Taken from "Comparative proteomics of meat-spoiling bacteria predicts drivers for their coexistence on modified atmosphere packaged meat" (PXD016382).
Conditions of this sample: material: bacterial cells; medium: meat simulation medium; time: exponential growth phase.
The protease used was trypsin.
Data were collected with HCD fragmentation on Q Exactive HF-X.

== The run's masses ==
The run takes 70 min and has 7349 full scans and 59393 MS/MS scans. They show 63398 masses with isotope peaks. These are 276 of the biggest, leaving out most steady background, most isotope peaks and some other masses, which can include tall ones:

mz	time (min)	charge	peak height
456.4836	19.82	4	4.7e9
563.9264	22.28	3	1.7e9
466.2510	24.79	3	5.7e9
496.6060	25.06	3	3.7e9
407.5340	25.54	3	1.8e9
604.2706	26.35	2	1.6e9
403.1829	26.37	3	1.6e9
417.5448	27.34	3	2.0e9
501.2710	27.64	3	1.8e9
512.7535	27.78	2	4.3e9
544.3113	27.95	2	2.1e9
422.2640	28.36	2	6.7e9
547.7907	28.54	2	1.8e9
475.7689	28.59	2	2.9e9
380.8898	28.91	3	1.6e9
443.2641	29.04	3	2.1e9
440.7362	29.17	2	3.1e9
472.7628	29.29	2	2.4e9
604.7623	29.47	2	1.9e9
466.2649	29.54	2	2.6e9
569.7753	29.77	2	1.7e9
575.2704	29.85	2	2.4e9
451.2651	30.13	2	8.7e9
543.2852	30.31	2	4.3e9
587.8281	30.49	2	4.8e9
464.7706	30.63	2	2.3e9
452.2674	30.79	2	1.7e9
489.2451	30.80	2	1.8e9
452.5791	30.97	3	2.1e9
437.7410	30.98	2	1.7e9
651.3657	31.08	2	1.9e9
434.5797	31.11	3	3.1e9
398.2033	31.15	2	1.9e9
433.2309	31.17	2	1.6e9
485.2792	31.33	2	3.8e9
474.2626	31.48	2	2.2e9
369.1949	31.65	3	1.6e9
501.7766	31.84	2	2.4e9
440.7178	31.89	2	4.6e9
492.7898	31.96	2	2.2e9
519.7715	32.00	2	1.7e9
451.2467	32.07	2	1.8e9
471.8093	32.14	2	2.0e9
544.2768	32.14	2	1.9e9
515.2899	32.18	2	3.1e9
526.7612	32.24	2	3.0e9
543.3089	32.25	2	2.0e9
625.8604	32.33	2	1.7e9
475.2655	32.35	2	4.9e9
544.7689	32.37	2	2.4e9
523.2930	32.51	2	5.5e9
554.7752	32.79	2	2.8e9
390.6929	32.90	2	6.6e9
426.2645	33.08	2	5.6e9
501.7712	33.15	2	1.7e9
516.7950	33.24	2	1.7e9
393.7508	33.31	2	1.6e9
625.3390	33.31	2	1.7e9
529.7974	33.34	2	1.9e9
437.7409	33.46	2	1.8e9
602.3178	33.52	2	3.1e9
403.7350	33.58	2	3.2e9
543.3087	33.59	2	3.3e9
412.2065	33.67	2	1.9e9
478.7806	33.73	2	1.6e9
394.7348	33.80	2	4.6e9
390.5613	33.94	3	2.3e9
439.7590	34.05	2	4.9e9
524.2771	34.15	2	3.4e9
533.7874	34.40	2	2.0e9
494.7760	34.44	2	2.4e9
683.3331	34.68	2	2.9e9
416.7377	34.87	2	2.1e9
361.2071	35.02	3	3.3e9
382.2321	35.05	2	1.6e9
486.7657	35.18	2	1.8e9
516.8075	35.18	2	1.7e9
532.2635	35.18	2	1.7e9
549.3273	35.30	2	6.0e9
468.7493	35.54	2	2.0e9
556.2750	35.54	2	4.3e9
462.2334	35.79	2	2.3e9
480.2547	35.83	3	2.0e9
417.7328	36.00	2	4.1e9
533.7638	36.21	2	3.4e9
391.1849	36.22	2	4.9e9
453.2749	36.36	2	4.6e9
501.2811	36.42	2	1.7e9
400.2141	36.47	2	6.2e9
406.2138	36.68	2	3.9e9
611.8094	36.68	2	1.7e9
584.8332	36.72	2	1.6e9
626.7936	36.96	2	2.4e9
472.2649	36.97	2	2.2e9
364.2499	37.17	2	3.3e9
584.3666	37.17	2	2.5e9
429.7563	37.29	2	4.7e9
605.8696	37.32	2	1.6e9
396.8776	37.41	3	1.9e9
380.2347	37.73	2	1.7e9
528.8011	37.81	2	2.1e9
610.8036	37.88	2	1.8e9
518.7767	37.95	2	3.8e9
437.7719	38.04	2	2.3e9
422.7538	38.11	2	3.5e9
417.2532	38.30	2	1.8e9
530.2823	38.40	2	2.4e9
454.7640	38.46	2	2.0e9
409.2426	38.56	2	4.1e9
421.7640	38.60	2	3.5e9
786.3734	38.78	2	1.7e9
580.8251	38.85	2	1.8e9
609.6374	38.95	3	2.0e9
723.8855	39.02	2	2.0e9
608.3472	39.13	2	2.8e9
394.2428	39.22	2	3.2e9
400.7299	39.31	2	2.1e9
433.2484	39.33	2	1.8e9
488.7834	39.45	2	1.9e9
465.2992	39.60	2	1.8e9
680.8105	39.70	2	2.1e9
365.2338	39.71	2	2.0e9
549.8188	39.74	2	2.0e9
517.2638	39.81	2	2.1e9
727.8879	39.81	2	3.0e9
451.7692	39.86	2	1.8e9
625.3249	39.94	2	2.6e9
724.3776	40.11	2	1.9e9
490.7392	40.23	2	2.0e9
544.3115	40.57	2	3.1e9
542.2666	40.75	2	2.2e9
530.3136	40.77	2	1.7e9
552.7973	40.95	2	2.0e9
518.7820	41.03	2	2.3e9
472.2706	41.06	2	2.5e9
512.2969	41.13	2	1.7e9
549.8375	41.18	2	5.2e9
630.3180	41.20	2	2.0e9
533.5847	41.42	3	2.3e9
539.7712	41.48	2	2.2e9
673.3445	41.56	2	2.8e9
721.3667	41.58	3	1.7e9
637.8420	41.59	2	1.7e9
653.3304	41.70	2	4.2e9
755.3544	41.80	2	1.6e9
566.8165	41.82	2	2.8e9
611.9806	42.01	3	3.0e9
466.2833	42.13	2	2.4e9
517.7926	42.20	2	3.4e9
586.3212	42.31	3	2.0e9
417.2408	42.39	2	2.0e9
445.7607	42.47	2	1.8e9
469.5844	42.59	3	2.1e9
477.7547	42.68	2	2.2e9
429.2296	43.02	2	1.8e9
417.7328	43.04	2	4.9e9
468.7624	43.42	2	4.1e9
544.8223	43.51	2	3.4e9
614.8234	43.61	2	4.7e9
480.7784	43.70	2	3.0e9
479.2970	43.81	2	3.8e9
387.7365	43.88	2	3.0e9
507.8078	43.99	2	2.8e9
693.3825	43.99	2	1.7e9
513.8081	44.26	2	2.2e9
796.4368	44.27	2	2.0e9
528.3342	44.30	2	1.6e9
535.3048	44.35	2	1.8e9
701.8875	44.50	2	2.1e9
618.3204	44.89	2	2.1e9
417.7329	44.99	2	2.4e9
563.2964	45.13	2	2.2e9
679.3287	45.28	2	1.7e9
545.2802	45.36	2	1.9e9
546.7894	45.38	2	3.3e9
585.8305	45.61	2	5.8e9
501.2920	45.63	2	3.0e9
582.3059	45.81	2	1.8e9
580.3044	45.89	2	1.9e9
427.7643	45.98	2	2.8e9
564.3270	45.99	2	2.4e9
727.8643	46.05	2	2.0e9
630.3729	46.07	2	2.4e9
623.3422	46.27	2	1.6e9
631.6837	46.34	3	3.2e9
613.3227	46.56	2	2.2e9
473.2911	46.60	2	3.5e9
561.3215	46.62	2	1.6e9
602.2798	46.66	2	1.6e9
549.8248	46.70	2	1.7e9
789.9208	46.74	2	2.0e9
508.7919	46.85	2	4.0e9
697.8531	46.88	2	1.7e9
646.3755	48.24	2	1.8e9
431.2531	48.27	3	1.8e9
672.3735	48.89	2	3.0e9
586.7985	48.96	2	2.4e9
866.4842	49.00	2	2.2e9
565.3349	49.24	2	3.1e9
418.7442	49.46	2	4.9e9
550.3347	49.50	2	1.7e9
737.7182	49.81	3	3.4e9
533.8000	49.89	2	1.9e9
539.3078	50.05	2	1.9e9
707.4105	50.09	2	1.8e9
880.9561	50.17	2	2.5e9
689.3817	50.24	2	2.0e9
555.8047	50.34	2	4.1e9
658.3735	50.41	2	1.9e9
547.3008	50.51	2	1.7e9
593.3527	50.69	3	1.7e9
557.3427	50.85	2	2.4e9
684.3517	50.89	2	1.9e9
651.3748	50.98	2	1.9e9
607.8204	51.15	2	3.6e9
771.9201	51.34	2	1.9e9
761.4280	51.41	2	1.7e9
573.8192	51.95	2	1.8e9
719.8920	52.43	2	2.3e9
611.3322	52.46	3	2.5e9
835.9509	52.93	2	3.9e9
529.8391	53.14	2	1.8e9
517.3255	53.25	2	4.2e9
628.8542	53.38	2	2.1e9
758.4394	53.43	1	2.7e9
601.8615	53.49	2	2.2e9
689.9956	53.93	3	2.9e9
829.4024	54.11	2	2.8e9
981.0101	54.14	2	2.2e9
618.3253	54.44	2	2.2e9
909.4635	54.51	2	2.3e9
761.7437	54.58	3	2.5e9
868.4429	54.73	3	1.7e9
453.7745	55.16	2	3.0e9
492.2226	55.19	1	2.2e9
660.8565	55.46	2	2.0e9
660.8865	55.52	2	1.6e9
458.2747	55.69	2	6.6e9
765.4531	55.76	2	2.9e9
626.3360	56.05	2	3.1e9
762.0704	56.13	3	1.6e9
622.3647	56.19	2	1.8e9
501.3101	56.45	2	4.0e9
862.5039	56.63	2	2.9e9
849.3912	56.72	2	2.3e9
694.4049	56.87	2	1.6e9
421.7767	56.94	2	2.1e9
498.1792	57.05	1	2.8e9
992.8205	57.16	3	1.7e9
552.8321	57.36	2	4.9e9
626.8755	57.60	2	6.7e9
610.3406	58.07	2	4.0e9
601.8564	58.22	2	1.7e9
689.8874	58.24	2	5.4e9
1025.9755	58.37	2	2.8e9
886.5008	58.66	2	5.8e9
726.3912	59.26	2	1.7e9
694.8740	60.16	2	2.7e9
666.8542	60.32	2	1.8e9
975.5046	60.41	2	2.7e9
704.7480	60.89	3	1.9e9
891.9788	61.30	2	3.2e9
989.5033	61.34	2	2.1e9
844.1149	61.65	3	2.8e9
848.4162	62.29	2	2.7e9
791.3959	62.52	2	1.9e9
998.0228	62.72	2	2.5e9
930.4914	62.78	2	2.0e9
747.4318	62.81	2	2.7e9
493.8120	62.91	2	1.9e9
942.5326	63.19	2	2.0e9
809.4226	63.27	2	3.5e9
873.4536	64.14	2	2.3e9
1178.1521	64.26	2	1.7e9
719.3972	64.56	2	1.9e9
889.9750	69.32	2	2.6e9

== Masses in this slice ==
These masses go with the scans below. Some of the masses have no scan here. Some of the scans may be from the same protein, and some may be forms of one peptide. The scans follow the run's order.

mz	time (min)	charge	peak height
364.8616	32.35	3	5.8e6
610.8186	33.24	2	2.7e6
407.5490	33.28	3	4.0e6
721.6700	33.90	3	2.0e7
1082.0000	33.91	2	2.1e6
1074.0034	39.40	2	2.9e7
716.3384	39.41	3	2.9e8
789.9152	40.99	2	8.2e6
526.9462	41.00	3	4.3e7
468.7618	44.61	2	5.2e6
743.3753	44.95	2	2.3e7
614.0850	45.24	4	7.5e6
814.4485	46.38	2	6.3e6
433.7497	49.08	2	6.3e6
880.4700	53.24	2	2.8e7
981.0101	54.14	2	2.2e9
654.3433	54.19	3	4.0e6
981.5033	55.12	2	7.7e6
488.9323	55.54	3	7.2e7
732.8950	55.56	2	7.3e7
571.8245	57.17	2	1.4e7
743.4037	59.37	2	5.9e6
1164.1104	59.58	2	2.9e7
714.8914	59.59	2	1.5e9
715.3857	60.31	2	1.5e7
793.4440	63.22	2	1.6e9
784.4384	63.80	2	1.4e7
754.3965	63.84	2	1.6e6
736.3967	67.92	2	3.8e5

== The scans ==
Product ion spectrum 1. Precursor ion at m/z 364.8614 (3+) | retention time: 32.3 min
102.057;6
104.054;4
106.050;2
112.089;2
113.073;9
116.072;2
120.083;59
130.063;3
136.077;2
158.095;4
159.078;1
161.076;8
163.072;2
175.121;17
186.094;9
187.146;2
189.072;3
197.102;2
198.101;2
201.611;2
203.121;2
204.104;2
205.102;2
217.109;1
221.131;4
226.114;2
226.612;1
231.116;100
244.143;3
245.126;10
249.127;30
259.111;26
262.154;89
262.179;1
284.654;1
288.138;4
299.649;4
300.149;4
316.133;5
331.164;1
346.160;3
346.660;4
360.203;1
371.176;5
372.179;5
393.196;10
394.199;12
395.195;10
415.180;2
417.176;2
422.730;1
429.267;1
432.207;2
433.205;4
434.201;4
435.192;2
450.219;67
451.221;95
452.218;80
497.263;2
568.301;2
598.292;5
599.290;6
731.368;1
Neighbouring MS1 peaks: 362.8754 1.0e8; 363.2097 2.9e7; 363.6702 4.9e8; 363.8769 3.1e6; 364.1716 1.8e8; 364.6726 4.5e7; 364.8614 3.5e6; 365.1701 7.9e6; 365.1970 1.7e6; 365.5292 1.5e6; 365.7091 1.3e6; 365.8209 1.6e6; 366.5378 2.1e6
Putative IDs:
  TFLYAHANR (prob. 98%)
Assignments: immonium R-17 at 112.089; immonium F at 120.083; immonium Y at 136.077; y1-17 at 158.095; y1 at 175.121; a2 at 221.131; b2-18 at 231.116; b2 at 249.127; y5^2 at 284.654; y3 at 360.203; y7^2 at 422.730; b8-17^2 at 451.221; y4 at 497.263; y5 at 568.301; y6 at 731.368

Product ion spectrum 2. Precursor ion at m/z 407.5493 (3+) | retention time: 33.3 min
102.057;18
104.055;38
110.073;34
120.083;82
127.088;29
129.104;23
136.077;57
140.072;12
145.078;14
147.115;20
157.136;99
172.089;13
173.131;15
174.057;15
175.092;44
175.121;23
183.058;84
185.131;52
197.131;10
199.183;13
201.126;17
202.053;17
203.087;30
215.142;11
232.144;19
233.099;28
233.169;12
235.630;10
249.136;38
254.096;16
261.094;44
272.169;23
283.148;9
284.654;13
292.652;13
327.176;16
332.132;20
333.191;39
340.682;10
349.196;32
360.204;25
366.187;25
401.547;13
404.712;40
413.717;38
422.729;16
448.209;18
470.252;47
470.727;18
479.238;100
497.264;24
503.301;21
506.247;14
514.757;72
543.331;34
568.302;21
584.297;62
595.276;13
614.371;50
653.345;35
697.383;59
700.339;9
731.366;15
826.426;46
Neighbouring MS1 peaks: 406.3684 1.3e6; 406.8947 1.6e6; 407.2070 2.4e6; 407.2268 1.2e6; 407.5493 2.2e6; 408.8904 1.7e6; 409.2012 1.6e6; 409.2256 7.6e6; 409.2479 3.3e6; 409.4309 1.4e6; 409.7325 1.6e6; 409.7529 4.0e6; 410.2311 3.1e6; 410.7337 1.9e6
Relative to scan 1, this peptide measures about 128.06 Da heavier. Recurring here: that scan's y1, y3, y4, y5, y5^2, y6 and y7^2.
Putative IDs:
  QTFLYAHANR (prob. 99%)
Assignments: immonium H at 110.073; immonium F at 120.083; immonium Y at 136.077; y3-17^2 at 172.089; y1 at 175.121; y4^2 at 249.136; y5^2 at 284.654; y3 at 360.204; y6^2 at 366.187; precursor-18^3 at 401.547; y7^2 at 422.729; y4 at 497.264; b9-18^2 at 514.757; y5 at 568.302; y6 at 731.366

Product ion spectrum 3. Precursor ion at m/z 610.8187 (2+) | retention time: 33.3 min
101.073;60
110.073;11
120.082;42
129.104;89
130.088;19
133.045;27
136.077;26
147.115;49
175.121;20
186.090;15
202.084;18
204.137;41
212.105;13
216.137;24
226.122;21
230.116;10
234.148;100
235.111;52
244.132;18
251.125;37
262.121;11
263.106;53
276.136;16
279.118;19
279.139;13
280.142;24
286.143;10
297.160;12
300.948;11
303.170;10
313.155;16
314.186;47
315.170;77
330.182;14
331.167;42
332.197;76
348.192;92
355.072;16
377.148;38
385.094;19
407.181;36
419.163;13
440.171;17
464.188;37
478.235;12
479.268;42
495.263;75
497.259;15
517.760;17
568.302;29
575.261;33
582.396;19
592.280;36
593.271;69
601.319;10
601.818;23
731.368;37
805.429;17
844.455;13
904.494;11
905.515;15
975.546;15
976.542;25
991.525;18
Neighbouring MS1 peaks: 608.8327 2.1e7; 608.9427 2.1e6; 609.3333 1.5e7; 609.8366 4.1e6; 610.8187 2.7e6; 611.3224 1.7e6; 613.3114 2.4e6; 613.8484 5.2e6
Same neutral mass as scan 2, at another charge and at about the same time. Shared peaks include scan 2's y1, y4, y5 and y6.
Putative IDs:
  QTFLYAHANR (prob. 90%)
Assignments: a1 at 101.073; immonium H at 110.073; immonium F at 120.082; immonium Y at 136.077; y1 at 175.121; b2-18 at 212.105; b2 at 230.116; y4 at 497.259; y5 at 568.302; precursor-18^2 at 601.818; y6 at 731.368; y7 at 844.455; y8 at 991.525

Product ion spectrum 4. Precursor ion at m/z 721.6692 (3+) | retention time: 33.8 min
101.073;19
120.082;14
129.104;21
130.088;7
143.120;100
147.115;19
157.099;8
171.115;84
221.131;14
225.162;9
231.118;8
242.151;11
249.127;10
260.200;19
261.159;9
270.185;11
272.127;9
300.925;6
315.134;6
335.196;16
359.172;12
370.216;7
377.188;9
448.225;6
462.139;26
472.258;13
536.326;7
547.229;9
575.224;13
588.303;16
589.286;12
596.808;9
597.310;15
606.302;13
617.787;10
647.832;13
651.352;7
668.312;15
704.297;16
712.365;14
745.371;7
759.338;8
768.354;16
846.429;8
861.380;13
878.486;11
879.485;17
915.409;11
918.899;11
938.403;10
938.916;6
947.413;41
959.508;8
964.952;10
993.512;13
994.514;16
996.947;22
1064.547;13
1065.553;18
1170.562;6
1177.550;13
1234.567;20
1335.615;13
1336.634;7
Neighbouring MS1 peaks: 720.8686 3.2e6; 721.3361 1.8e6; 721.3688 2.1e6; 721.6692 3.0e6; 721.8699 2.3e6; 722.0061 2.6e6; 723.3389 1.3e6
Putative IDs:
  AVVGDGEAETGPSM(ox)TSWHSTK (prob. 98%)
Assignments: y1-18 at 129.104; y1-17 at 130.088; a2 at 143.120; y1 at 147.115; int VG at 157.099; b2 at 171.115; b3 at 270.185; int VGD at 272.127; y3 at 335.196; y4 at 472.258; y11^2 at 617.787; y12^2 at 668.312; y6 at 745.371; y14^2 at 768.354; y16^2 at 861.380; y18-64^2 at 915.409; y17^2 at 918.899; y18-18^2 at 938.403; y18^2 at 947.413; y19-64^2 at 964.952; y19^2 at 996.947; y11-64 at 1170.562; y10 at 1177.550; y11 at 1234.567; y12 at 1335.615

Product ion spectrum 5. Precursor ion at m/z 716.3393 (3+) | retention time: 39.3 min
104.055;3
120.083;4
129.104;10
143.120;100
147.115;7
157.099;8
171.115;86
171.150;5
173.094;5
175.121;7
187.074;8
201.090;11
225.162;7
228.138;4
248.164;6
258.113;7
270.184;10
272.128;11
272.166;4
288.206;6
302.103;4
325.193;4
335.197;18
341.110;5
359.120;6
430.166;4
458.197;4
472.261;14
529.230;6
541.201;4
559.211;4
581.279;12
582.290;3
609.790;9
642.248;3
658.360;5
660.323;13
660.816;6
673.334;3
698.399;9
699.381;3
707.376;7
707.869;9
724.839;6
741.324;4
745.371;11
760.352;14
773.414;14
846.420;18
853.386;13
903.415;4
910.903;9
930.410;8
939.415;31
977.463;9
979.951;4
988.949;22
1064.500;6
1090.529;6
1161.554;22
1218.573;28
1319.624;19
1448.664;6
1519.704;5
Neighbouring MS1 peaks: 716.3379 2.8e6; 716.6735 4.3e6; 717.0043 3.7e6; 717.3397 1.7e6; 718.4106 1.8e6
Against scan 4, this peptide measures about 15.99 Da lighter. Shared peaks include scan 4's b2, b3, y1, y3, y4 and y6. Shifted by that mass, divided by the ion's charge: scan 4's y10 to 1161.554, y11 to 1218.573, y11^2 to 609.790, y12 to 1319.624, y14^2 to 760.352.
Putative IDs:
  AVVGDGEAETGPSMTSWHSTK (prob. 99%)
Assignments: immonium M at 104.055; y1-18 at 129.104; a2 at 143.120; y1 at 147.115; int VG at 157.099; b2 at 171.115; int EA-28 at 173.094; int GE at 187.074; int EA at 201.090; y2 at 248.164; int GEA at 258.113; b3 at 270.184; int VGD at 272.128; int DGE at 302.103; y3 at 335.197; y4 at 472.261; y10^2 at 581.279; y11^2 at 609.790; y13^2 at 724.839; y6 at 745.371; y14^2 at 760.352; y7 at 846.420; y16^2 at 853.386; y17^2 at 910.903; y18-18^2 at 930.410; y18^2 at 939.415; y8 at 977.463; y19-18^2 at 979.951; y19^2 at 988.949; y9 at 1064.500; y10 at 1161.554; y11 at 1218.573; y12 at 1319.624; y13 at 1448.664; y14 at 1519.704

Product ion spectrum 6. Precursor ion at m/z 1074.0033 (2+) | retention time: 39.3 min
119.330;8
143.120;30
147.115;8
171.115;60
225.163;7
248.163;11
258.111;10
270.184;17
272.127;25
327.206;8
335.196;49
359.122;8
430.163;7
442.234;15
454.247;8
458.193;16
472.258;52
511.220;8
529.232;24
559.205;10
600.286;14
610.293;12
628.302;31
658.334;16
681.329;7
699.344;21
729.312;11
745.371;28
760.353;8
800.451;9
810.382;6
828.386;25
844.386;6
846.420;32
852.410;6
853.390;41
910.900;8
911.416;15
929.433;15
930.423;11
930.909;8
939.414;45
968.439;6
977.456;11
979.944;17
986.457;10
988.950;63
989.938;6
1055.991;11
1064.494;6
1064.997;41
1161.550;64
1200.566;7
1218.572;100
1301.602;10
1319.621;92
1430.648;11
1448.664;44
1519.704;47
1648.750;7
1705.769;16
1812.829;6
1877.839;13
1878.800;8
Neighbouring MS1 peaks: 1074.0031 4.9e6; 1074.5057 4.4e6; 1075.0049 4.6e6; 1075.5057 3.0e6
Same neutral mass as scan 5, in a different charge state and at about the same time. The peaks in common include scan 5's y12, y13, y14, y14^2, y16^2, y17^2, y18^2 and y19^2.
Putative IDs:
  AVVGDGEAETGPSMTSWHSTK (prob. 99%)
Assignments: a2 at 143.120; y1 at 147.115; b2 at 171.115; y2 at 248.163; int GEA at 258.111; b3 at 270.184; int VGD at 272.127; b4 at 327.206; y3 at 335.196; int GDGE at 359.122; b5 at 442.234; y4-18 at 454.247; y4 at 472.258; b7-18 at 610.293; b7 at 628.302; y5 at 658.334; b8-18 at 681.329; b8 at 699.344; y6 at 745.371; y14^2 at 760.353; b9 at 828.386; y16-18^2 at 844.386; y7 at 846.420; y16^2 at 853.390; y17^2 at 910.900; b10-18 at 911.416; b10 at 929.433; y18-17^2 at 930.909; y18^2 at 939.414; b11-18 at 968.439; y8 at 977.456; y19-18^2 at 979.944; b11 at 986.457; y19^2 at 988.950; y9 at 1064.494; precursor-18^2 at 1064.997; y10 at 1161.550; y11-18 at 1200.566; y11 at 1218.572; y12-18 at 1301.602; y12 at 1319.621; y13-18 at 1430.648; y13 at 1448.664; y14 at 1519.704; y15 at 1648.750; y16 at 1705.769

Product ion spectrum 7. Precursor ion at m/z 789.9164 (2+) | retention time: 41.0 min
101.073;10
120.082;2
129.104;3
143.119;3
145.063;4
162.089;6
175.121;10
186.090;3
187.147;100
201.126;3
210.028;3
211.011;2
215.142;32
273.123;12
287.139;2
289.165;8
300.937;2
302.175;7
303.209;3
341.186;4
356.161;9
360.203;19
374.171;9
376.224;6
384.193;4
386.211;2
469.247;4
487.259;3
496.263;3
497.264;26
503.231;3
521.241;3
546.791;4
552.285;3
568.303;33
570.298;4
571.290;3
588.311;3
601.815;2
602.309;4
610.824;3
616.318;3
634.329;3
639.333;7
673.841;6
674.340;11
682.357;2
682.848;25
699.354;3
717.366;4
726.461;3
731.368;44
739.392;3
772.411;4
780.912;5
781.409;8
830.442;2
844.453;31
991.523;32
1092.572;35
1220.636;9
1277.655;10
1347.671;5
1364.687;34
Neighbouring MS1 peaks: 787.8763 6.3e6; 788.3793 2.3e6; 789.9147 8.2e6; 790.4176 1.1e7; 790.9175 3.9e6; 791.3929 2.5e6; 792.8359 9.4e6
Compared with scan 2, the neutral mass is about 358.19 Da heavier. The peaks in common include that scan's y1, y3, y4, y5 and y6.
Putative IDs:
  TISGQTFLYAHANR (prob. 99%)
Assignments: immonium Q at 101.073; immonium F at 120.082; int SG at 145.063; y1 at 175.121; int GQ at 186.090; a2 at 187.147; int IS at 201.126; b2 at 215.142; int SGQ at 273.123; int GQT at 287.139; y2 at 289.165; b3 at 302.175; b4-18 at 341.186; y3 at 360.203; int SGQT at 374.171; int ISGQ at 386.211; b5-18 at 469.247; b5 at 487.259; y8^2 at 496.263; y4 at 497.264; y9^2 at 546.791; y5 at 568.303; b6-18 at 570.298; b6 at 588.311; y10-18^2 at 601.815; y10-17^2 at 602.309; y10^2 at 610.824; y11^2 at 639.333; y12-18^2 at 673.841; y12-17^2 at 674.340; y12^2 at 682.848; b7-18 at 717.366; y6 at 731.368; y13^2 at 739.392; precursor-18^2 at 780.912; precursor-17^2 at 781.409; y7 at 844.453; y8 at 991.523; y9 at 1092.572; y10 at 1220.636; y11 at 1277.655; y12-17 at 1347.671; y12 at 1364.687

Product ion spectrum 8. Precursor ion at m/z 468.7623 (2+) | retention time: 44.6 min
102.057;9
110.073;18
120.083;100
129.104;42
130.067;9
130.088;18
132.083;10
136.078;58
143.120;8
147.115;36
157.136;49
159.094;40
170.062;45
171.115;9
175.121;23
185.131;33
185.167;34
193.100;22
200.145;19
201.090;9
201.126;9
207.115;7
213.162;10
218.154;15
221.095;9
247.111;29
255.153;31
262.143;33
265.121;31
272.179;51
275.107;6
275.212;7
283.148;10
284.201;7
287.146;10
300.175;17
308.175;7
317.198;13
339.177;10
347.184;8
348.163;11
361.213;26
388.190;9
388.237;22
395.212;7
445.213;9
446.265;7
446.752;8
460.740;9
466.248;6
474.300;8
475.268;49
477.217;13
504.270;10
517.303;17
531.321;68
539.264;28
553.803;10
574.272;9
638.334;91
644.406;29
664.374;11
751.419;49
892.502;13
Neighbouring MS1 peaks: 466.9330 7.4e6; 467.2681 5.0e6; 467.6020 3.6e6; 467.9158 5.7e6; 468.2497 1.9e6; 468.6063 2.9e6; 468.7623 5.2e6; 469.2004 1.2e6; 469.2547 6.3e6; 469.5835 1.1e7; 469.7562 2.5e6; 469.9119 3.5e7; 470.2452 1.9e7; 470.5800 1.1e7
Putative IDs:
  EYLGLVDK (prob. 99%)
Assignments: a1 at 102.057; y1-18 at 129.104; y1-17 at 130.088; immonium Y at 136.078; y1 at 147.115; y2 at 262.143; a2 at 265.121; b2-18 at 275.107; int LGL at 284.201; y3 at 361.213; b3-18 at 388.190; b4-18 at 445.213; y4 at 474.300; y5 at 531.321; y6 at 644.406
Probable second peptide in the scan: GIHSFYNLSAAAR/3 at m/z 469.58, with b2 at 171.115; y1 at 175.121; b3 at 308.175; y3 at 317.198; y4 at 388.237; b4 at 395.212; y5 at 475.268

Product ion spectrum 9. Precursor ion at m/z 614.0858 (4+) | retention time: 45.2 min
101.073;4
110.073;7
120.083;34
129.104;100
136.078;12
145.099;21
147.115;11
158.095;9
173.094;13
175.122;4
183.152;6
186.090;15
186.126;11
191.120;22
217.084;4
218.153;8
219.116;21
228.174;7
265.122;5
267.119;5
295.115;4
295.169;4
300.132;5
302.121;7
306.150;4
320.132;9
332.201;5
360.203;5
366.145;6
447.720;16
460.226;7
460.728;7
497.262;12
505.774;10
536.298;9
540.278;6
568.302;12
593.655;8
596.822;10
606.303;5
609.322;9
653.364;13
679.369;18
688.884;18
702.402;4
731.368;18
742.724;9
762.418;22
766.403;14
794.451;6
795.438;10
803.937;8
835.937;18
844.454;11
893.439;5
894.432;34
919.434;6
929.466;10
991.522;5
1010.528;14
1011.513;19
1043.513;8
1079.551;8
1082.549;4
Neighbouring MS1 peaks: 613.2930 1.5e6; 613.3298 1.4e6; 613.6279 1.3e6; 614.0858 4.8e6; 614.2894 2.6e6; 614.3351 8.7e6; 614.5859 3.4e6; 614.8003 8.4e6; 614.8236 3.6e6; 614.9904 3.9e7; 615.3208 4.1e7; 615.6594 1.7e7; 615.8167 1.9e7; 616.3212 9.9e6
Relative to scan 7, the neutral mass is about 874.50 Da heavier. Recurring here: scan 7's y1, y3, y4, y5, y6, y7 and y8.
Putative IDs:
  VKPIGHWGTISGQTFLYAHANR (prob. 90%)
Assignments: immonium Q at 101.073; immonium H at 110.073; immonium F at 120.083; immonium Y at 136.078; y1-17 at 158.095; y1 at 175.122; b2 at 228.174; y3 at 360.203; y4 at 497.262; y5 at 568.302; y6 at 731.368; y20^3 at 742.724; y7 at 844.454; y8 at 991.522

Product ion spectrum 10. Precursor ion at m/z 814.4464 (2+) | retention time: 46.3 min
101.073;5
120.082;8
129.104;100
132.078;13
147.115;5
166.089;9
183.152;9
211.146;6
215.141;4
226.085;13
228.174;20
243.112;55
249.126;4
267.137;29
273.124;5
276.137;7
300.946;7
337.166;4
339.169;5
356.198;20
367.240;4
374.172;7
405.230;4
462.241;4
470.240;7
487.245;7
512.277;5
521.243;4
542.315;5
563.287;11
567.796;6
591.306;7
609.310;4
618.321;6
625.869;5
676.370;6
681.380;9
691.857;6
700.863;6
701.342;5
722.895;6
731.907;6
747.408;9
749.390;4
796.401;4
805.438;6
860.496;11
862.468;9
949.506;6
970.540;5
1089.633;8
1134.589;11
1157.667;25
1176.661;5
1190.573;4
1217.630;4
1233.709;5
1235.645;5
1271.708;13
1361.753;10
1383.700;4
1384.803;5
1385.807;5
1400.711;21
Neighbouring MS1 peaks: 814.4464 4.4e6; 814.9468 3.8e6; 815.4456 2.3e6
Putative IDs:
  VKPIGHWGTISGQTF (prob. 85%)
  something unlisted (prob. 15%)
Assignments: immonium Q at 101.073; immonium F at 120.082; y1 at 166.089; b2-17 at 211.146; b2 at 228.174; y2-18 at 249.126; y2 at 267.137; int SGQ at 273.124; int SGQT at 374.172; int PIGH at 405.230; y5-18 at 521.243; b13^2 at 681.380; y13-18^2 at 691.857; y13^2 at 700.863; b14-18^2 at 722.895; b14^2 at 731.907; precursor-18^2 at 805.438; b10 at 1089.633; b11 at 1176.661; y11 at 1190.573; b13 at 1361.753; y13-17 at 1383.700; y13 at 1400.711

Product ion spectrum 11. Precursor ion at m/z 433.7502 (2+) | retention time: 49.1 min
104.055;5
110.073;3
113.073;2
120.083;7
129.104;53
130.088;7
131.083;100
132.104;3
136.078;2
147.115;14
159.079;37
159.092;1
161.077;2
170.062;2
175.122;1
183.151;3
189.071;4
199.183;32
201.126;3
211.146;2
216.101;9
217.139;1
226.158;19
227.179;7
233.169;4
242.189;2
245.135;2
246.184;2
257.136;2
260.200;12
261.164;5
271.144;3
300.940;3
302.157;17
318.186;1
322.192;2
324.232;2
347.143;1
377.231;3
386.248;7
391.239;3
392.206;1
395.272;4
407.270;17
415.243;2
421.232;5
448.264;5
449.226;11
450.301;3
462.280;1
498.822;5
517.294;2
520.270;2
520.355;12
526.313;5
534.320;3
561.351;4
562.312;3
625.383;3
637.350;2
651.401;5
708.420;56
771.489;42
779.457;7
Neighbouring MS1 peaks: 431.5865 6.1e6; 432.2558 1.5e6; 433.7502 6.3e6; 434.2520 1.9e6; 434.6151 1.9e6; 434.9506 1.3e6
Putative IDs:
  SAGMIFLK (prob. 99%)
Assignments: immonium M at 104.055; immonium F at 120.083; y1-18 at 129.104; y1-17 at 130.088; a2 at 131.083; y1 at 147.115; b2 at 159.079; int GM-28 at 161.077; int GM at 189.071; b3 at 216.101; int MI-28 at 217.139; int IF-28 at 233.169; y2-18 at 242.189; int MI at 245.135; y2 at 260.200; int IF at 261.164; int GMI at 302.157; b4 at 347.143; int MIF at 392.206; y3 at 407.270; int GMIF at 449.226; y4 at 520.355; y5 at 651.401; y6 at 708.420; y7 at 779.457

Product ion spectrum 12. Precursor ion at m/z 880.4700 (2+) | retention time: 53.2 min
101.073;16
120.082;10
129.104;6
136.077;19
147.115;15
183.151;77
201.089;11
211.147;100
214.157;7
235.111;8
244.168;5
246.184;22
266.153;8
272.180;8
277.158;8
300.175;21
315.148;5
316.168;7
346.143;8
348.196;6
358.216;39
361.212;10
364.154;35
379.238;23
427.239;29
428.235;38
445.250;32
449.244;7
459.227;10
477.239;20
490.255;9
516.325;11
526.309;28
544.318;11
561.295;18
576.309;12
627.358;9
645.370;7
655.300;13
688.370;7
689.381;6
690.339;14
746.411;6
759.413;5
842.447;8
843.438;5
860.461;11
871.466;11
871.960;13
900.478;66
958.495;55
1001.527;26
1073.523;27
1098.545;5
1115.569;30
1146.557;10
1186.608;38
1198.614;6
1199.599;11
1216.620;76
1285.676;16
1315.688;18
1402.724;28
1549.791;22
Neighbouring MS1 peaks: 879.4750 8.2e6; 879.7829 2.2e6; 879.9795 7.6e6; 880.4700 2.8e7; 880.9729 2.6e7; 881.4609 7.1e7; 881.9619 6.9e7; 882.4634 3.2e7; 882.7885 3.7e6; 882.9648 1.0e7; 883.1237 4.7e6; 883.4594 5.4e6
Putative IDs:
  PLFSVTNTPIEAEDVK (prob. 99%)
Assignments: immonium F at 120.082; y1-18 at 129.104; y1 at 147.115; a2 at 183.151; int EA at 201.089; b2 at 211.147; int FS at 235.111; y2 at 246.184; int LFS at 348.196; b3 at 358.216; y3 at 361.212; b4-18 at 427.239; b4 at 445.250; y4 at 490.255; a5 at 516.325; b5-18 at 526.309; b5 at 544.318; y5 at 561.295; b6-18 at 627.358; b6 at 645.370; int PIEAED at 655.300; y6 at 690.339; b7 at 759.413; b8-18 at 842.447; b8-17 at 843.438; b8 at 860.461; precursor-18^2 at 871.466; precursor-17^2 at 871.960; y8 at 900.478; y9 at 1001.527; y10-17 at 1098.545; y10 at 1115.569; y11-18 at 1198.614; y11-17 at 1199.599; y11 at 1216.620; y12 at 1315.688; y13 at 1402.724; y14 at 1549.791

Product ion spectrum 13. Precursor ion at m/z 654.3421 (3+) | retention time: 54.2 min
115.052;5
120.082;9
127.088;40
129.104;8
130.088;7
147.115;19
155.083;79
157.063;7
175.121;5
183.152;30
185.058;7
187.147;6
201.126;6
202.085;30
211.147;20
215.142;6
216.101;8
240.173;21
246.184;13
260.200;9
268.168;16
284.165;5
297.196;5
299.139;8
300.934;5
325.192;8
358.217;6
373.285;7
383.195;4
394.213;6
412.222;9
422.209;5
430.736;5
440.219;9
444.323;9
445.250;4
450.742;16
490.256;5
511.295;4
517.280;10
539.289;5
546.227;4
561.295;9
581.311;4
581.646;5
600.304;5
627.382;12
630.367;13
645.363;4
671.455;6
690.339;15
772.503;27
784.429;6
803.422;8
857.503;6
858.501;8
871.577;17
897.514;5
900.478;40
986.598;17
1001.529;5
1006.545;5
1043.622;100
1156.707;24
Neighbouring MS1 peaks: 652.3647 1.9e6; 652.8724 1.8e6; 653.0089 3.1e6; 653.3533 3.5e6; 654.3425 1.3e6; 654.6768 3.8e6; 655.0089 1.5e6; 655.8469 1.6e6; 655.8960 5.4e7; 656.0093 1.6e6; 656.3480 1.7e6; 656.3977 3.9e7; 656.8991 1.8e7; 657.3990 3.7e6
Relative to scan 12, the neutral mass is about 201.08 Da heavier. The peaks in common include that scan's y1, y2, y4, y5, y6, y8 and y9. Shifted by that mass: that scan's b2 to 412.222 (b4 here).
Putative IDs:
  SNPLFSVTNTPIEAEDVK (prob. 99%)
Assignments: immonium F at 120.082; y1-18 at 129.104; y1-17 at 130.088; y1 at 147.115; b2-17 at 185.058; b2 at 202.085; y2 at 246.184; b3 at 299.139; int NPL at 325.192; int PLF at 358.217; b4-18 at 394.213; b4 at 412.222; int PLFS at 445.250; y8^2 at 450.742; y4 at 490.256; y5 at 561.295; y11-17^2 at 600.304; y6 at 690.339; y7 at 803.422; y8 at 900.478; y9 at 1001.529

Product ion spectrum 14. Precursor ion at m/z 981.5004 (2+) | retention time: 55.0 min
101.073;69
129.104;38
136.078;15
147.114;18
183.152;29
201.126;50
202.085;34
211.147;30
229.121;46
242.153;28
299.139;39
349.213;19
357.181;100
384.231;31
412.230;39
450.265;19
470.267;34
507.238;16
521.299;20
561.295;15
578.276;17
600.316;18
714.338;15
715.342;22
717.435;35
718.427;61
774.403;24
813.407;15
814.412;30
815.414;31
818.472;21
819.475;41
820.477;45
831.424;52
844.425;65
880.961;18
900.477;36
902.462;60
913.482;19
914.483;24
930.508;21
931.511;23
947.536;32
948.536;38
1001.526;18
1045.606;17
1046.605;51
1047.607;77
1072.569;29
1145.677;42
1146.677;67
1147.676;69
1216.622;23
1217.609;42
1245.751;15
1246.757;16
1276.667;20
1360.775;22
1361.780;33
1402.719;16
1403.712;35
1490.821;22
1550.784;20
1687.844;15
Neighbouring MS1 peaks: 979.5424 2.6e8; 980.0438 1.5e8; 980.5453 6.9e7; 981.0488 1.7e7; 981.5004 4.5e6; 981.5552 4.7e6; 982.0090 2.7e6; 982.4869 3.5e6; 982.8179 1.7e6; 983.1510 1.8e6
Relative to scan 13, the neutral mass is about 0.98 Da heavier. The peaks in common include that scan's b2, b3, b4, y1, y5, y8 and y9.
Putative IDs:
  SNPLFSVTN(deam)TPIEAEDVK (prob. 85%)
  something unlisted (prob. 15%)
Assignments: y1-18 at 129.104; y1 at 147.114; b2 at 202.085; b3 at 299.139; a4 at 384.231; b4 at 412.230; y5 at 561.295; y16^2 at 880.961; y8 at 900.477; y9 at 1001.526; y11 at 1217.609; y13 at 1403.712; y14 at 1550.784

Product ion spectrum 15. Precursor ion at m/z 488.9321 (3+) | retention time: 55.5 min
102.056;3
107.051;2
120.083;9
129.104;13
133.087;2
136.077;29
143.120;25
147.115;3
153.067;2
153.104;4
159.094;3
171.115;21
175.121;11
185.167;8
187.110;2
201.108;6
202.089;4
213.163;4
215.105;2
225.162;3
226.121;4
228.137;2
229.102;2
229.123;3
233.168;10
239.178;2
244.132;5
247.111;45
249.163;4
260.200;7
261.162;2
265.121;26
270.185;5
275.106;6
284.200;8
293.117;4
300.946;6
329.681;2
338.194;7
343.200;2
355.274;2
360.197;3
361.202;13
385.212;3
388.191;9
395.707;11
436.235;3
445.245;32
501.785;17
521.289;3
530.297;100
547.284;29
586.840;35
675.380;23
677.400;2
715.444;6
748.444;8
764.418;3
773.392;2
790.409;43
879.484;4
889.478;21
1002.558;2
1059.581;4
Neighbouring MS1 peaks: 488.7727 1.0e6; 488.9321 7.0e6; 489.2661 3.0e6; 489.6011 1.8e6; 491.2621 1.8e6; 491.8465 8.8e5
Relative to scan 8, this peptide measures about 528.26 Da heavier. Moved by the same mass: that scan's y3 to 889.478 (y6 here), y4 to 1002.558 (y7 here), y5 to 1059.581 (y8 here).
Putative IDs:
  EYLGLVDKWWR (prob. 99%)
Assignments: a1 at 102.056; immonium Y at 136.077; int LG-28 at 143.120; immonium W at 159.094; int LG at 171.115; y1 at 175.121; int LV-28 at 185.167; int VD-28 at 187.110; int LV at 213.163; int VD at 215.105; int DK at 244.132; a2 at 265.121; int GLV at 270.185; b2-18 at 275.106; int LGL at 284.200; b2 at 293.117; y4-17^2 at 329.681; y4^2 at 338.194; int VDK at 343.200; y2 at 361.202; int GLVD at 385.212; b3-18 at 388.191; y5^2 at 395.707; y6-18^2 at 436.235; y6^2 at 445.245; y7^2 at 501.785; y8-18^2 at 521.289; y8^2 at 530.297; y3 at 547.284; y9^2 at 586.840; b6 at 675.380; b7 at 790.409; y6 at 889.478; y7 at 1002.558; y8 at 1059.581

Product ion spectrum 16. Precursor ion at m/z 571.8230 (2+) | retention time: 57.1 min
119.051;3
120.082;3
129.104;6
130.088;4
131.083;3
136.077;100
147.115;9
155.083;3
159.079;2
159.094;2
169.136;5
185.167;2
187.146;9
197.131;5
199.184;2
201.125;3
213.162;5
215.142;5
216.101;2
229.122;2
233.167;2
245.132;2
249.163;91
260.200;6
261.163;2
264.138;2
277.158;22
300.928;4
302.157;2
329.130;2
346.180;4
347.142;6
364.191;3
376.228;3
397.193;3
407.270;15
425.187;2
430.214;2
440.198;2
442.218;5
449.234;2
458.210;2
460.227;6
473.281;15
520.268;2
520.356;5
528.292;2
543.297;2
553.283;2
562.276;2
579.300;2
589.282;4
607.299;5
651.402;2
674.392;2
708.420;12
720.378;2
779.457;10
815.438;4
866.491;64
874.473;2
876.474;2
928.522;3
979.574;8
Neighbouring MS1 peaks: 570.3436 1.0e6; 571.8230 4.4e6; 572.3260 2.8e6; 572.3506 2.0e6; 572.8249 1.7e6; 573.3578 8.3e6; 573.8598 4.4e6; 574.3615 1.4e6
Against scan 11, the neutral mass is about 276.15 Da heavier. Shared peaks include scan 11's y1, y2, y3, y4, y5, y6 and y7.
Putative IDs:
  YLSAGMIFLK (prob. 99%)
Assignments: immonium F at 120.082; y1-18 at 129.104; y1-17 at 130.088; int SA-28 at 131.083; immonium Y at 136.077; y1 at 147.115; int SA at 159.079; int LS at 201.125; int SAG at 216.101; int IF-28 at 233.167; a2 at 249.163; y2 at 260.200; int IF at 261.163; b2 at 277.158; int GMI at 302.157; b3-18 at 346.180; int SAGM at 347.142; b3 at 364.191; y3 at 407.270; y4 at 520.356; y5 at 651.402; y6 at 708.420; y7 at 779.457; y8 at 866.491; y9 at 979.574

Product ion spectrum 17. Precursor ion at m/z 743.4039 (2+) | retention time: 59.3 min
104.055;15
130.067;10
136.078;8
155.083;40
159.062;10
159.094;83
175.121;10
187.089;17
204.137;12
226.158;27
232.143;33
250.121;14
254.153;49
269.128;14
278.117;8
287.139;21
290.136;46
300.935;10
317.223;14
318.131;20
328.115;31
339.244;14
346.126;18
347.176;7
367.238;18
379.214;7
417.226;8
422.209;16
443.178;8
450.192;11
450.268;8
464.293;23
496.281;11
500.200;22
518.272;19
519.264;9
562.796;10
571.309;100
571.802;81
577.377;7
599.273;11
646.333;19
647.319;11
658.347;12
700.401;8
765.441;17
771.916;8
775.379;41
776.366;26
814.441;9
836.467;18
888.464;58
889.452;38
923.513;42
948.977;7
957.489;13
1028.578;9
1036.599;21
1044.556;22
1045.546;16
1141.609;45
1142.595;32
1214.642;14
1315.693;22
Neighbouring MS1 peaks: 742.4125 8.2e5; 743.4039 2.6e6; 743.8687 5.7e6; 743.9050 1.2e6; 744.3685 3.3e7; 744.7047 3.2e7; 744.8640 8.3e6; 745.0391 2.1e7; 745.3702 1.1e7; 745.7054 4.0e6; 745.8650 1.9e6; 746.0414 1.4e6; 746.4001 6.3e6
Putative IDs: none found

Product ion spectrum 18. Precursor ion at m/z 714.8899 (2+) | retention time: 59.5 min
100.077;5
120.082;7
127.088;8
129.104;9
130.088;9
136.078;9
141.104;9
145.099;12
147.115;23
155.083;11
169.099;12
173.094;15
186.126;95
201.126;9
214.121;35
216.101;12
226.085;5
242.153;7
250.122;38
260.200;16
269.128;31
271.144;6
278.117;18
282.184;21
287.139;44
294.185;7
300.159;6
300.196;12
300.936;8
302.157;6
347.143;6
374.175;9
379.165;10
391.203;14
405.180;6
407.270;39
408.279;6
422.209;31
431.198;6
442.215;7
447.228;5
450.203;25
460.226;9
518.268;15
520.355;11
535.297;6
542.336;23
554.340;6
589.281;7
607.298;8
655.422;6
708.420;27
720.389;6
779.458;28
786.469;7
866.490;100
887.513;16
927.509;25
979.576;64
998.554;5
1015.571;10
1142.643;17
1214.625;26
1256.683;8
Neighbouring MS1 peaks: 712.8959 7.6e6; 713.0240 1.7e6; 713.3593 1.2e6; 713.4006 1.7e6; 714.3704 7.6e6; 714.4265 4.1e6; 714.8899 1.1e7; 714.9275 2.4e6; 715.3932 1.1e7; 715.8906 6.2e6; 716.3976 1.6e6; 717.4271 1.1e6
Compared with scan 16, this peptide measures about 286.13 Da heavier. Shared peaks include that scan's y1, y2, y3, y4, y6, y7, y8 and y9.
Putative IDs:
  ATNYLSAGMIFLK (prob. 99%)
Assignments: immonium F at 120.082; y1-18 at 129.104; y1-17 at 130.088; immonium Y at 136.078; a2 at 145.099; y1 at 147.115; b2-18 at 155.083; b2 at 173.094; int LS at 201.126; int TN at 216.101; int NY-28 at 250.122; y2 at 260.200; b3-18 at 269.128; int NY at 278.117; b3 at 287.139; int GMI at 302.157; int SAGM at 347.143; int TNY at 379.165; int NYL at 391.203; y3 at 407.270; a4 at 422.209; b4 at 450.203; y4 at 520.355; y6 at 708.420; y7 at 779.458; y8 at 866.490; y9 at 979.576; y10 at 1142.643; y11 at 1256.683

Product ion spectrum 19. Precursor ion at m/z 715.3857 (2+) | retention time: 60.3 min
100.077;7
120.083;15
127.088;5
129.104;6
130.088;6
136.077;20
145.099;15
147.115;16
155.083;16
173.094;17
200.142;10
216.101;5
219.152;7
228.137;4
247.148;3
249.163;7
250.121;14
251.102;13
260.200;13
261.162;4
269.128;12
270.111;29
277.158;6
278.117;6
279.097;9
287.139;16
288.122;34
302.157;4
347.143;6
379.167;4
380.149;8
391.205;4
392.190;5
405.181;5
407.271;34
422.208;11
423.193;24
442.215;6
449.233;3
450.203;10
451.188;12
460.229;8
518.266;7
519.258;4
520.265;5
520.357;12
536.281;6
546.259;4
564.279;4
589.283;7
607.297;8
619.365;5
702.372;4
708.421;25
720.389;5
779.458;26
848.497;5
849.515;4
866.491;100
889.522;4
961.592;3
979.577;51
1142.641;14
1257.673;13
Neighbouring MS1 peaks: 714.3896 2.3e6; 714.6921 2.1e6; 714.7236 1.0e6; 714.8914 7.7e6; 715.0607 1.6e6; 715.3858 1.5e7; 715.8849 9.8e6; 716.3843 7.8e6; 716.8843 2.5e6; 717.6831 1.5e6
Compared with scan 18, this peptide measures about 0.99 Da heavier. Recurring here: scan 18's y2, y3, y4, y6, y7, y8, y9 and y10. Shifted by that mass: that scan's b3 to 288.122, b4 to 451.188, y11 to 1257.673.
Putative IDs:
  ATN(deam)YLSAGMIFLK (prob. 95%)
Assignments: immonium F at 120.083; y1-18 at 129.104; y1-17 at 130.088; immonium Y at 136.077; a2 at 145.099; y1 at 147.115; b2-18 at 155.083; b2 at 173.094; int SAG at 216.101; int YL-28 at 249.163; y2 at 260.200; int IF at 261.162; b3-18 at 270.111; int YL at 277.158; b3 at 288.122; int GMI at 302.157; int SAGM at 347.143; int TN(deam)Y at 380.149; y3 at 407.271; a4 at 423.193; b4 at 451.188; y4 at 520.357; a5 at 536.281; b5-18 at 546.259; b5 at 564.279; y6 at 708.421; y7 at 779.458; y8 at 866.491; y9 at 979.577; y10 at 1142.641; y11 at 1257.673

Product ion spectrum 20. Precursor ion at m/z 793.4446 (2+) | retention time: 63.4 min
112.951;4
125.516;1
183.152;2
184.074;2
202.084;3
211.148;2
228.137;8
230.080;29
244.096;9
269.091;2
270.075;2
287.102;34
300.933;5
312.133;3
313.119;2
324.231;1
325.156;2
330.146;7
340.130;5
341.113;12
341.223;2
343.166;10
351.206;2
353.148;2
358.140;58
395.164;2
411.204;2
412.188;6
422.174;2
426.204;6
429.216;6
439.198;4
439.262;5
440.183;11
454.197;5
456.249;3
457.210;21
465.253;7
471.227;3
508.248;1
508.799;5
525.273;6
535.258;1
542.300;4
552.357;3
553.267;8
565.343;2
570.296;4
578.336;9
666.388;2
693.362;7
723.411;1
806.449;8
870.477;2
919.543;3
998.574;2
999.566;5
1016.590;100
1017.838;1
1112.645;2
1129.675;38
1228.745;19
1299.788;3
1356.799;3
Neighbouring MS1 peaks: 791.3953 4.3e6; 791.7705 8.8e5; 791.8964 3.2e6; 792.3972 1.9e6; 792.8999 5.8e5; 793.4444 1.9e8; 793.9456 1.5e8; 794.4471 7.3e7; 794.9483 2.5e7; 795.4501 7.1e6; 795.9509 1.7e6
Putative IDs:
  NDGAVLPILDLNGFK (prob. 99%)
Assignments: int LP-28 at 183.152; a2 at 202.084; int LP at 211.148; int LN at 228.137; b2 at 230.080; int DGA at 244.096; b3-18 at 269.091; b3-17 at 270.075; b3 at 287.102; int LPI at 324.231; a4 at 330.146; b4-18 at 340.130; b4-17 at 341.113; int GAVL at 341.223; int DLN at 343.166; y3 at 351.206; b4 at 358.140; a5 at 429.216; b5-18 at 439.198; int PILD at 439.262; b5-17 at 440.183; int LDLN at 456.249; b5 at 457.210; y4 at 465.253; y9^2 at 508.799; a6 at 542.300; b6-17 at 553.267; y10^2 at 565.343; b6 at 570.296; y5 at 578.336; int PILDLN at 666.388; y6 at 693.362; y7 at 806.449; y8 at 919.543; y9-18 at 998.574; y9-17 at 999.566; y9 at 1016.590; y10-17 at 1112.645; y10 at 1129.675; y11 at 1228.745; y12 at 1299.788; y13 at 1356.799

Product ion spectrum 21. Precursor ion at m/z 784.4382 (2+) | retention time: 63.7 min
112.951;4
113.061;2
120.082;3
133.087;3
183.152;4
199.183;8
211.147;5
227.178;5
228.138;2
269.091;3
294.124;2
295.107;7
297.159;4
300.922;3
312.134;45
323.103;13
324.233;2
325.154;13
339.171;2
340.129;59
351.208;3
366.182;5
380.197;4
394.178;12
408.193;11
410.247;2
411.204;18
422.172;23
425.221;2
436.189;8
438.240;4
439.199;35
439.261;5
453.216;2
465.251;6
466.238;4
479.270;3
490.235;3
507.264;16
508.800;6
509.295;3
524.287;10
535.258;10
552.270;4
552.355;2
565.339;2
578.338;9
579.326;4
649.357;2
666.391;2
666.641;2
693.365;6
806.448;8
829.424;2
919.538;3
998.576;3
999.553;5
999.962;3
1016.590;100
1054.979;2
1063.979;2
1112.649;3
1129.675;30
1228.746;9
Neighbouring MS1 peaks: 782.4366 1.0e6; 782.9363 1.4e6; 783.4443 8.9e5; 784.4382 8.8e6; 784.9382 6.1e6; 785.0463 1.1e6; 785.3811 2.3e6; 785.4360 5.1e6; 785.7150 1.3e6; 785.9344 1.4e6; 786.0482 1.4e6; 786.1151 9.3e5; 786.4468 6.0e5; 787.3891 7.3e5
Against scan 20, this peptide measures about 18.01 Da lighter. Shared peaks include that scan's y6, y7, y8, y9, y9^2, y10, y10^2 and y11. Shifted by that mass: that scan's b3 to 269.091, b4 to 340.129, b5 to 439.199.
Putative IDs:
  ND(-h2o)GAVLPILDLNGFK (prob. 85%)
  something unlisted (prob. 15%)
Assignments: immonium F at 120.082; int LP-28 at 183.152; int IL-28 at 199.183; int LP at 211.147; int IL at 227.178; int LN at 228.138; b3 at 269.091; a4 at 312.134; b4-17 at 323.103; int LPI at 324.233; int D(-h2o)GAV at 325.154; b4 at 340.129; y3 at 351.208; a5 at 411.204; b5-17 at 422.172; b5 at 439.199; int PILD at 439.261; y4 at 465.251; y9^2 at 508.800; b6-17 at 535.258; y10^2 at 565.339; y5 at 578.338; int PILDLN at 666.391; y6 at 693.365; y7 at 806.448; y8 at 919.538; y9-18 at 998.576; y9 at 1016.590; y10-17 at 1112.649; y10 at 1129.675; y11 at 1228.746

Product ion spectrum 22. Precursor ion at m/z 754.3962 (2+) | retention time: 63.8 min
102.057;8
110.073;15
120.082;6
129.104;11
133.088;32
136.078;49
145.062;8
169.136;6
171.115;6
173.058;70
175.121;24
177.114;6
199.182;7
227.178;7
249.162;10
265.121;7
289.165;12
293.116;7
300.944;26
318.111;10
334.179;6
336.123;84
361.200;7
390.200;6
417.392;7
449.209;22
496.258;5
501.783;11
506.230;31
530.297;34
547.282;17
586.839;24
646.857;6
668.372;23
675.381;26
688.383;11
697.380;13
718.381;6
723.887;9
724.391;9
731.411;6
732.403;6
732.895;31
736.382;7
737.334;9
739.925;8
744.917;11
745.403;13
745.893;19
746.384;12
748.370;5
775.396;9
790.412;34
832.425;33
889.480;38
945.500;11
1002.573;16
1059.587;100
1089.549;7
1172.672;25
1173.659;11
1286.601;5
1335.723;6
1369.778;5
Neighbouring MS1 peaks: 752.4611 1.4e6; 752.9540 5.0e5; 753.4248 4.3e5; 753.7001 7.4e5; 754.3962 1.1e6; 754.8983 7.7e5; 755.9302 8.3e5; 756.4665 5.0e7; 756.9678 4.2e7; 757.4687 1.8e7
Relative to scan 15, this peptide measures about 43.00 Da heavier. Shared peaks include that scan's y2, y3, y6, y7, y7^2, y8, y8^2 and y9^2. Shifted by that mass: scan 15's b2 to 336.123, b6 to 718.381.
Putative IDs:
  (carb)-EYLGLVDKWWR (prob. 90%)
Assignments: immonium E at 102.057; immonium Y at 136.078; a1 at 145.062; int LG at 171.115; b1 at 173.058; y1 at 175.121; b2-18 at 318.111; int YLG at 334.179; b2 at 336.123; y2 at 361.200; b3 at 449.209; y7^2 at 501.783; b4 at 506.230; y8^2 at 530.297; y3 at 547.282; y9^2 at 586.839; y10^2 at 668.372; y4 at 675.381; b6 at 718.381; y5 at 790.412; y6 at 889.480; y7 at 1002.573; y8 at 1059.587; y9 at 1172.672

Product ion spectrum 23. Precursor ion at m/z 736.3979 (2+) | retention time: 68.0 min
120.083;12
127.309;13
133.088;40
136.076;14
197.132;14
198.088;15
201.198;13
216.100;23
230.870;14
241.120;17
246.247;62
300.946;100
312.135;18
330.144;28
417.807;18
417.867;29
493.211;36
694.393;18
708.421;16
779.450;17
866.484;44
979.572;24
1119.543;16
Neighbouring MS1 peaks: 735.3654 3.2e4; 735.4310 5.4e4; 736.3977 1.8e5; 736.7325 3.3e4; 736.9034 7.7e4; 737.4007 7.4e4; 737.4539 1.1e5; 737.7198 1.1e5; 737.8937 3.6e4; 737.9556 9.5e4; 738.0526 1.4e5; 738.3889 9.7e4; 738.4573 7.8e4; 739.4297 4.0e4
Against scan 18, the neutral mass is about 43.02 Da heavier. The peaks in common include that scan's y6, y7, y8 and y9. Shifted by that mass: scan 18's b4 to 493.211.
Putative IDs:
  (carb)-ATNYLSAGMIFLK (prob. 90%)
Assignments: immonium F at 120.083; immonium Y at 136.076; b2-18 at 198.088; b2 at 216.100; b3-18 at 312.135; b3 at 330.144; b4 at 493.211; y6 at 708.421; y7 at 779.450; y8 at 866.484; y9 at 979.572

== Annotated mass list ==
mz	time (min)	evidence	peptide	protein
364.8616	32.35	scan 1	TFLYAHANR	Phosphoketolase family protein (A0A9Q3SWF7)
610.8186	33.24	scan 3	QTFLYAHANR	Phosphoketolase family protein (A0A9Q3SWF7)
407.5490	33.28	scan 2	QTFLYAHANR	Phosphoketolase family protein (A0A9Q3SWF7)
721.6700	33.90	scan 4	AVVGDGEAETGPSM(ox)TSWHSTK	Phosphoketolase family protein (A0A9Q3SWF7)
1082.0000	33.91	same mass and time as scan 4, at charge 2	AVVGDGEAETGPSM(ox)TSWHSTK	Phosphoketolase family protein (A0A9Q3SWF7)
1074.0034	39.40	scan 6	AVVGDGEAETGPSMTSWHSTK	Phosphoketolase family protein (A0A9Q3SWF7)
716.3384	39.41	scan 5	AVVGDGEAETGPSMTSWHSTK	Phosphoketolase family protein (A0A9Q3SWF7)
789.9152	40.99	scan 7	TISGQTFLYAHANR	Phosphoketolase family protein (A0A9Q3SWF7)
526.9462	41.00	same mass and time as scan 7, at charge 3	TISGQTFLYAHANR	Phosphoketolase family protein (A0A9Q3SWF7)
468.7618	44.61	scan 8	EYLGLVDK	Phosphoketolase family protein (A0A9Q3SWF7)
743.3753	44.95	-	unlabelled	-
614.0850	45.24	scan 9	VKPIGHWGTISGQTFLYAHANR	Phosphoketolase family protein (A0A9Q3SWF7)
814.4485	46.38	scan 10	VKPIGHWGTISGQTF	Phosphoketolase family protein (A0A9Q3SWF7)
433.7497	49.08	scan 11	SAGMIFLK	Phosphoketolase family protein (A0A9Q3SWF7)
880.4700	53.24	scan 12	PLFSVTNTPIEAEDVK	Phosphoketolase family protein (A0A9Q3SWF7)
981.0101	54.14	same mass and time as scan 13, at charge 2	SNPLFSVTNTPIEAEDVK	Phosphoketolase family protein (A0A9Q3SWF7)
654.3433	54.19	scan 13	SNPLFSVTNTPIEAEDVK	Phosphoketolase family protein (A0A9Q3SWF7)
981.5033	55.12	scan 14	SNPLFSVTN(deam)TPIEAEDVK	Phosphoketolase family protein (A0A9Q3SWF7)
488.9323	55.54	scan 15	EYLGLVDKWWR	Phosphoketolase family protein (A0A9Q3SWF7)
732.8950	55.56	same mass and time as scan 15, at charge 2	EYLGLVDKWWR	Phosphoketolase family protein (A0A9Q3SWF7)
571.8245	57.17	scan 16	YLSAGMIFLK	Phosphoketolase family protein (A0A9Q3SWF7)
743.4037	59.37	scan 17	unlabelled	-
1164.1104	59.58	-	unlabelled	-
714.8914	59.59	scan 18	ATNYLSAGMIFLK	Phosphoketolase family protein (A0A9Q3SWF7)
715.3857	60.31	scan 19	ATN(deam)YLSAGMIFLK	Phosphoketolase family protein (A0A9Q3SWF7)
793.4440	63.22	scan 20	NDGAVLPILDLNGFK	Phosphoketolase family protein (A0A9Q3SWF7)
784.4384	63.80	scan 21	ND(-h2o)GAVLPILDLNGFK	Phosphoketolase family protein (A0A9Q3SWF7)
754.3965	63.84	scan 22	(carb)-EYLGLVDKWWR	Phosphoketolase family protein (A0A9Q3SWF7)
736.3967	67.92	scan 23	(carb)-ATNYLSAGMIFLK	Phosphoketolase family protein (A0A9Q3SWF7)

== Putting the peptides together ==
- Scans 1, 2, 3, 4, 5, 6, 7, 8, 9, 10, 11, 12, 13, 14, 15, 16, 18, 19, 20, 21, 22 and 23: 14 peptides of Phosphoketolase family protein (C122C_1576, A0A9Q3SWF7). These scans cover residues 8-71, 169-189 and 195-209 of its 817 residues.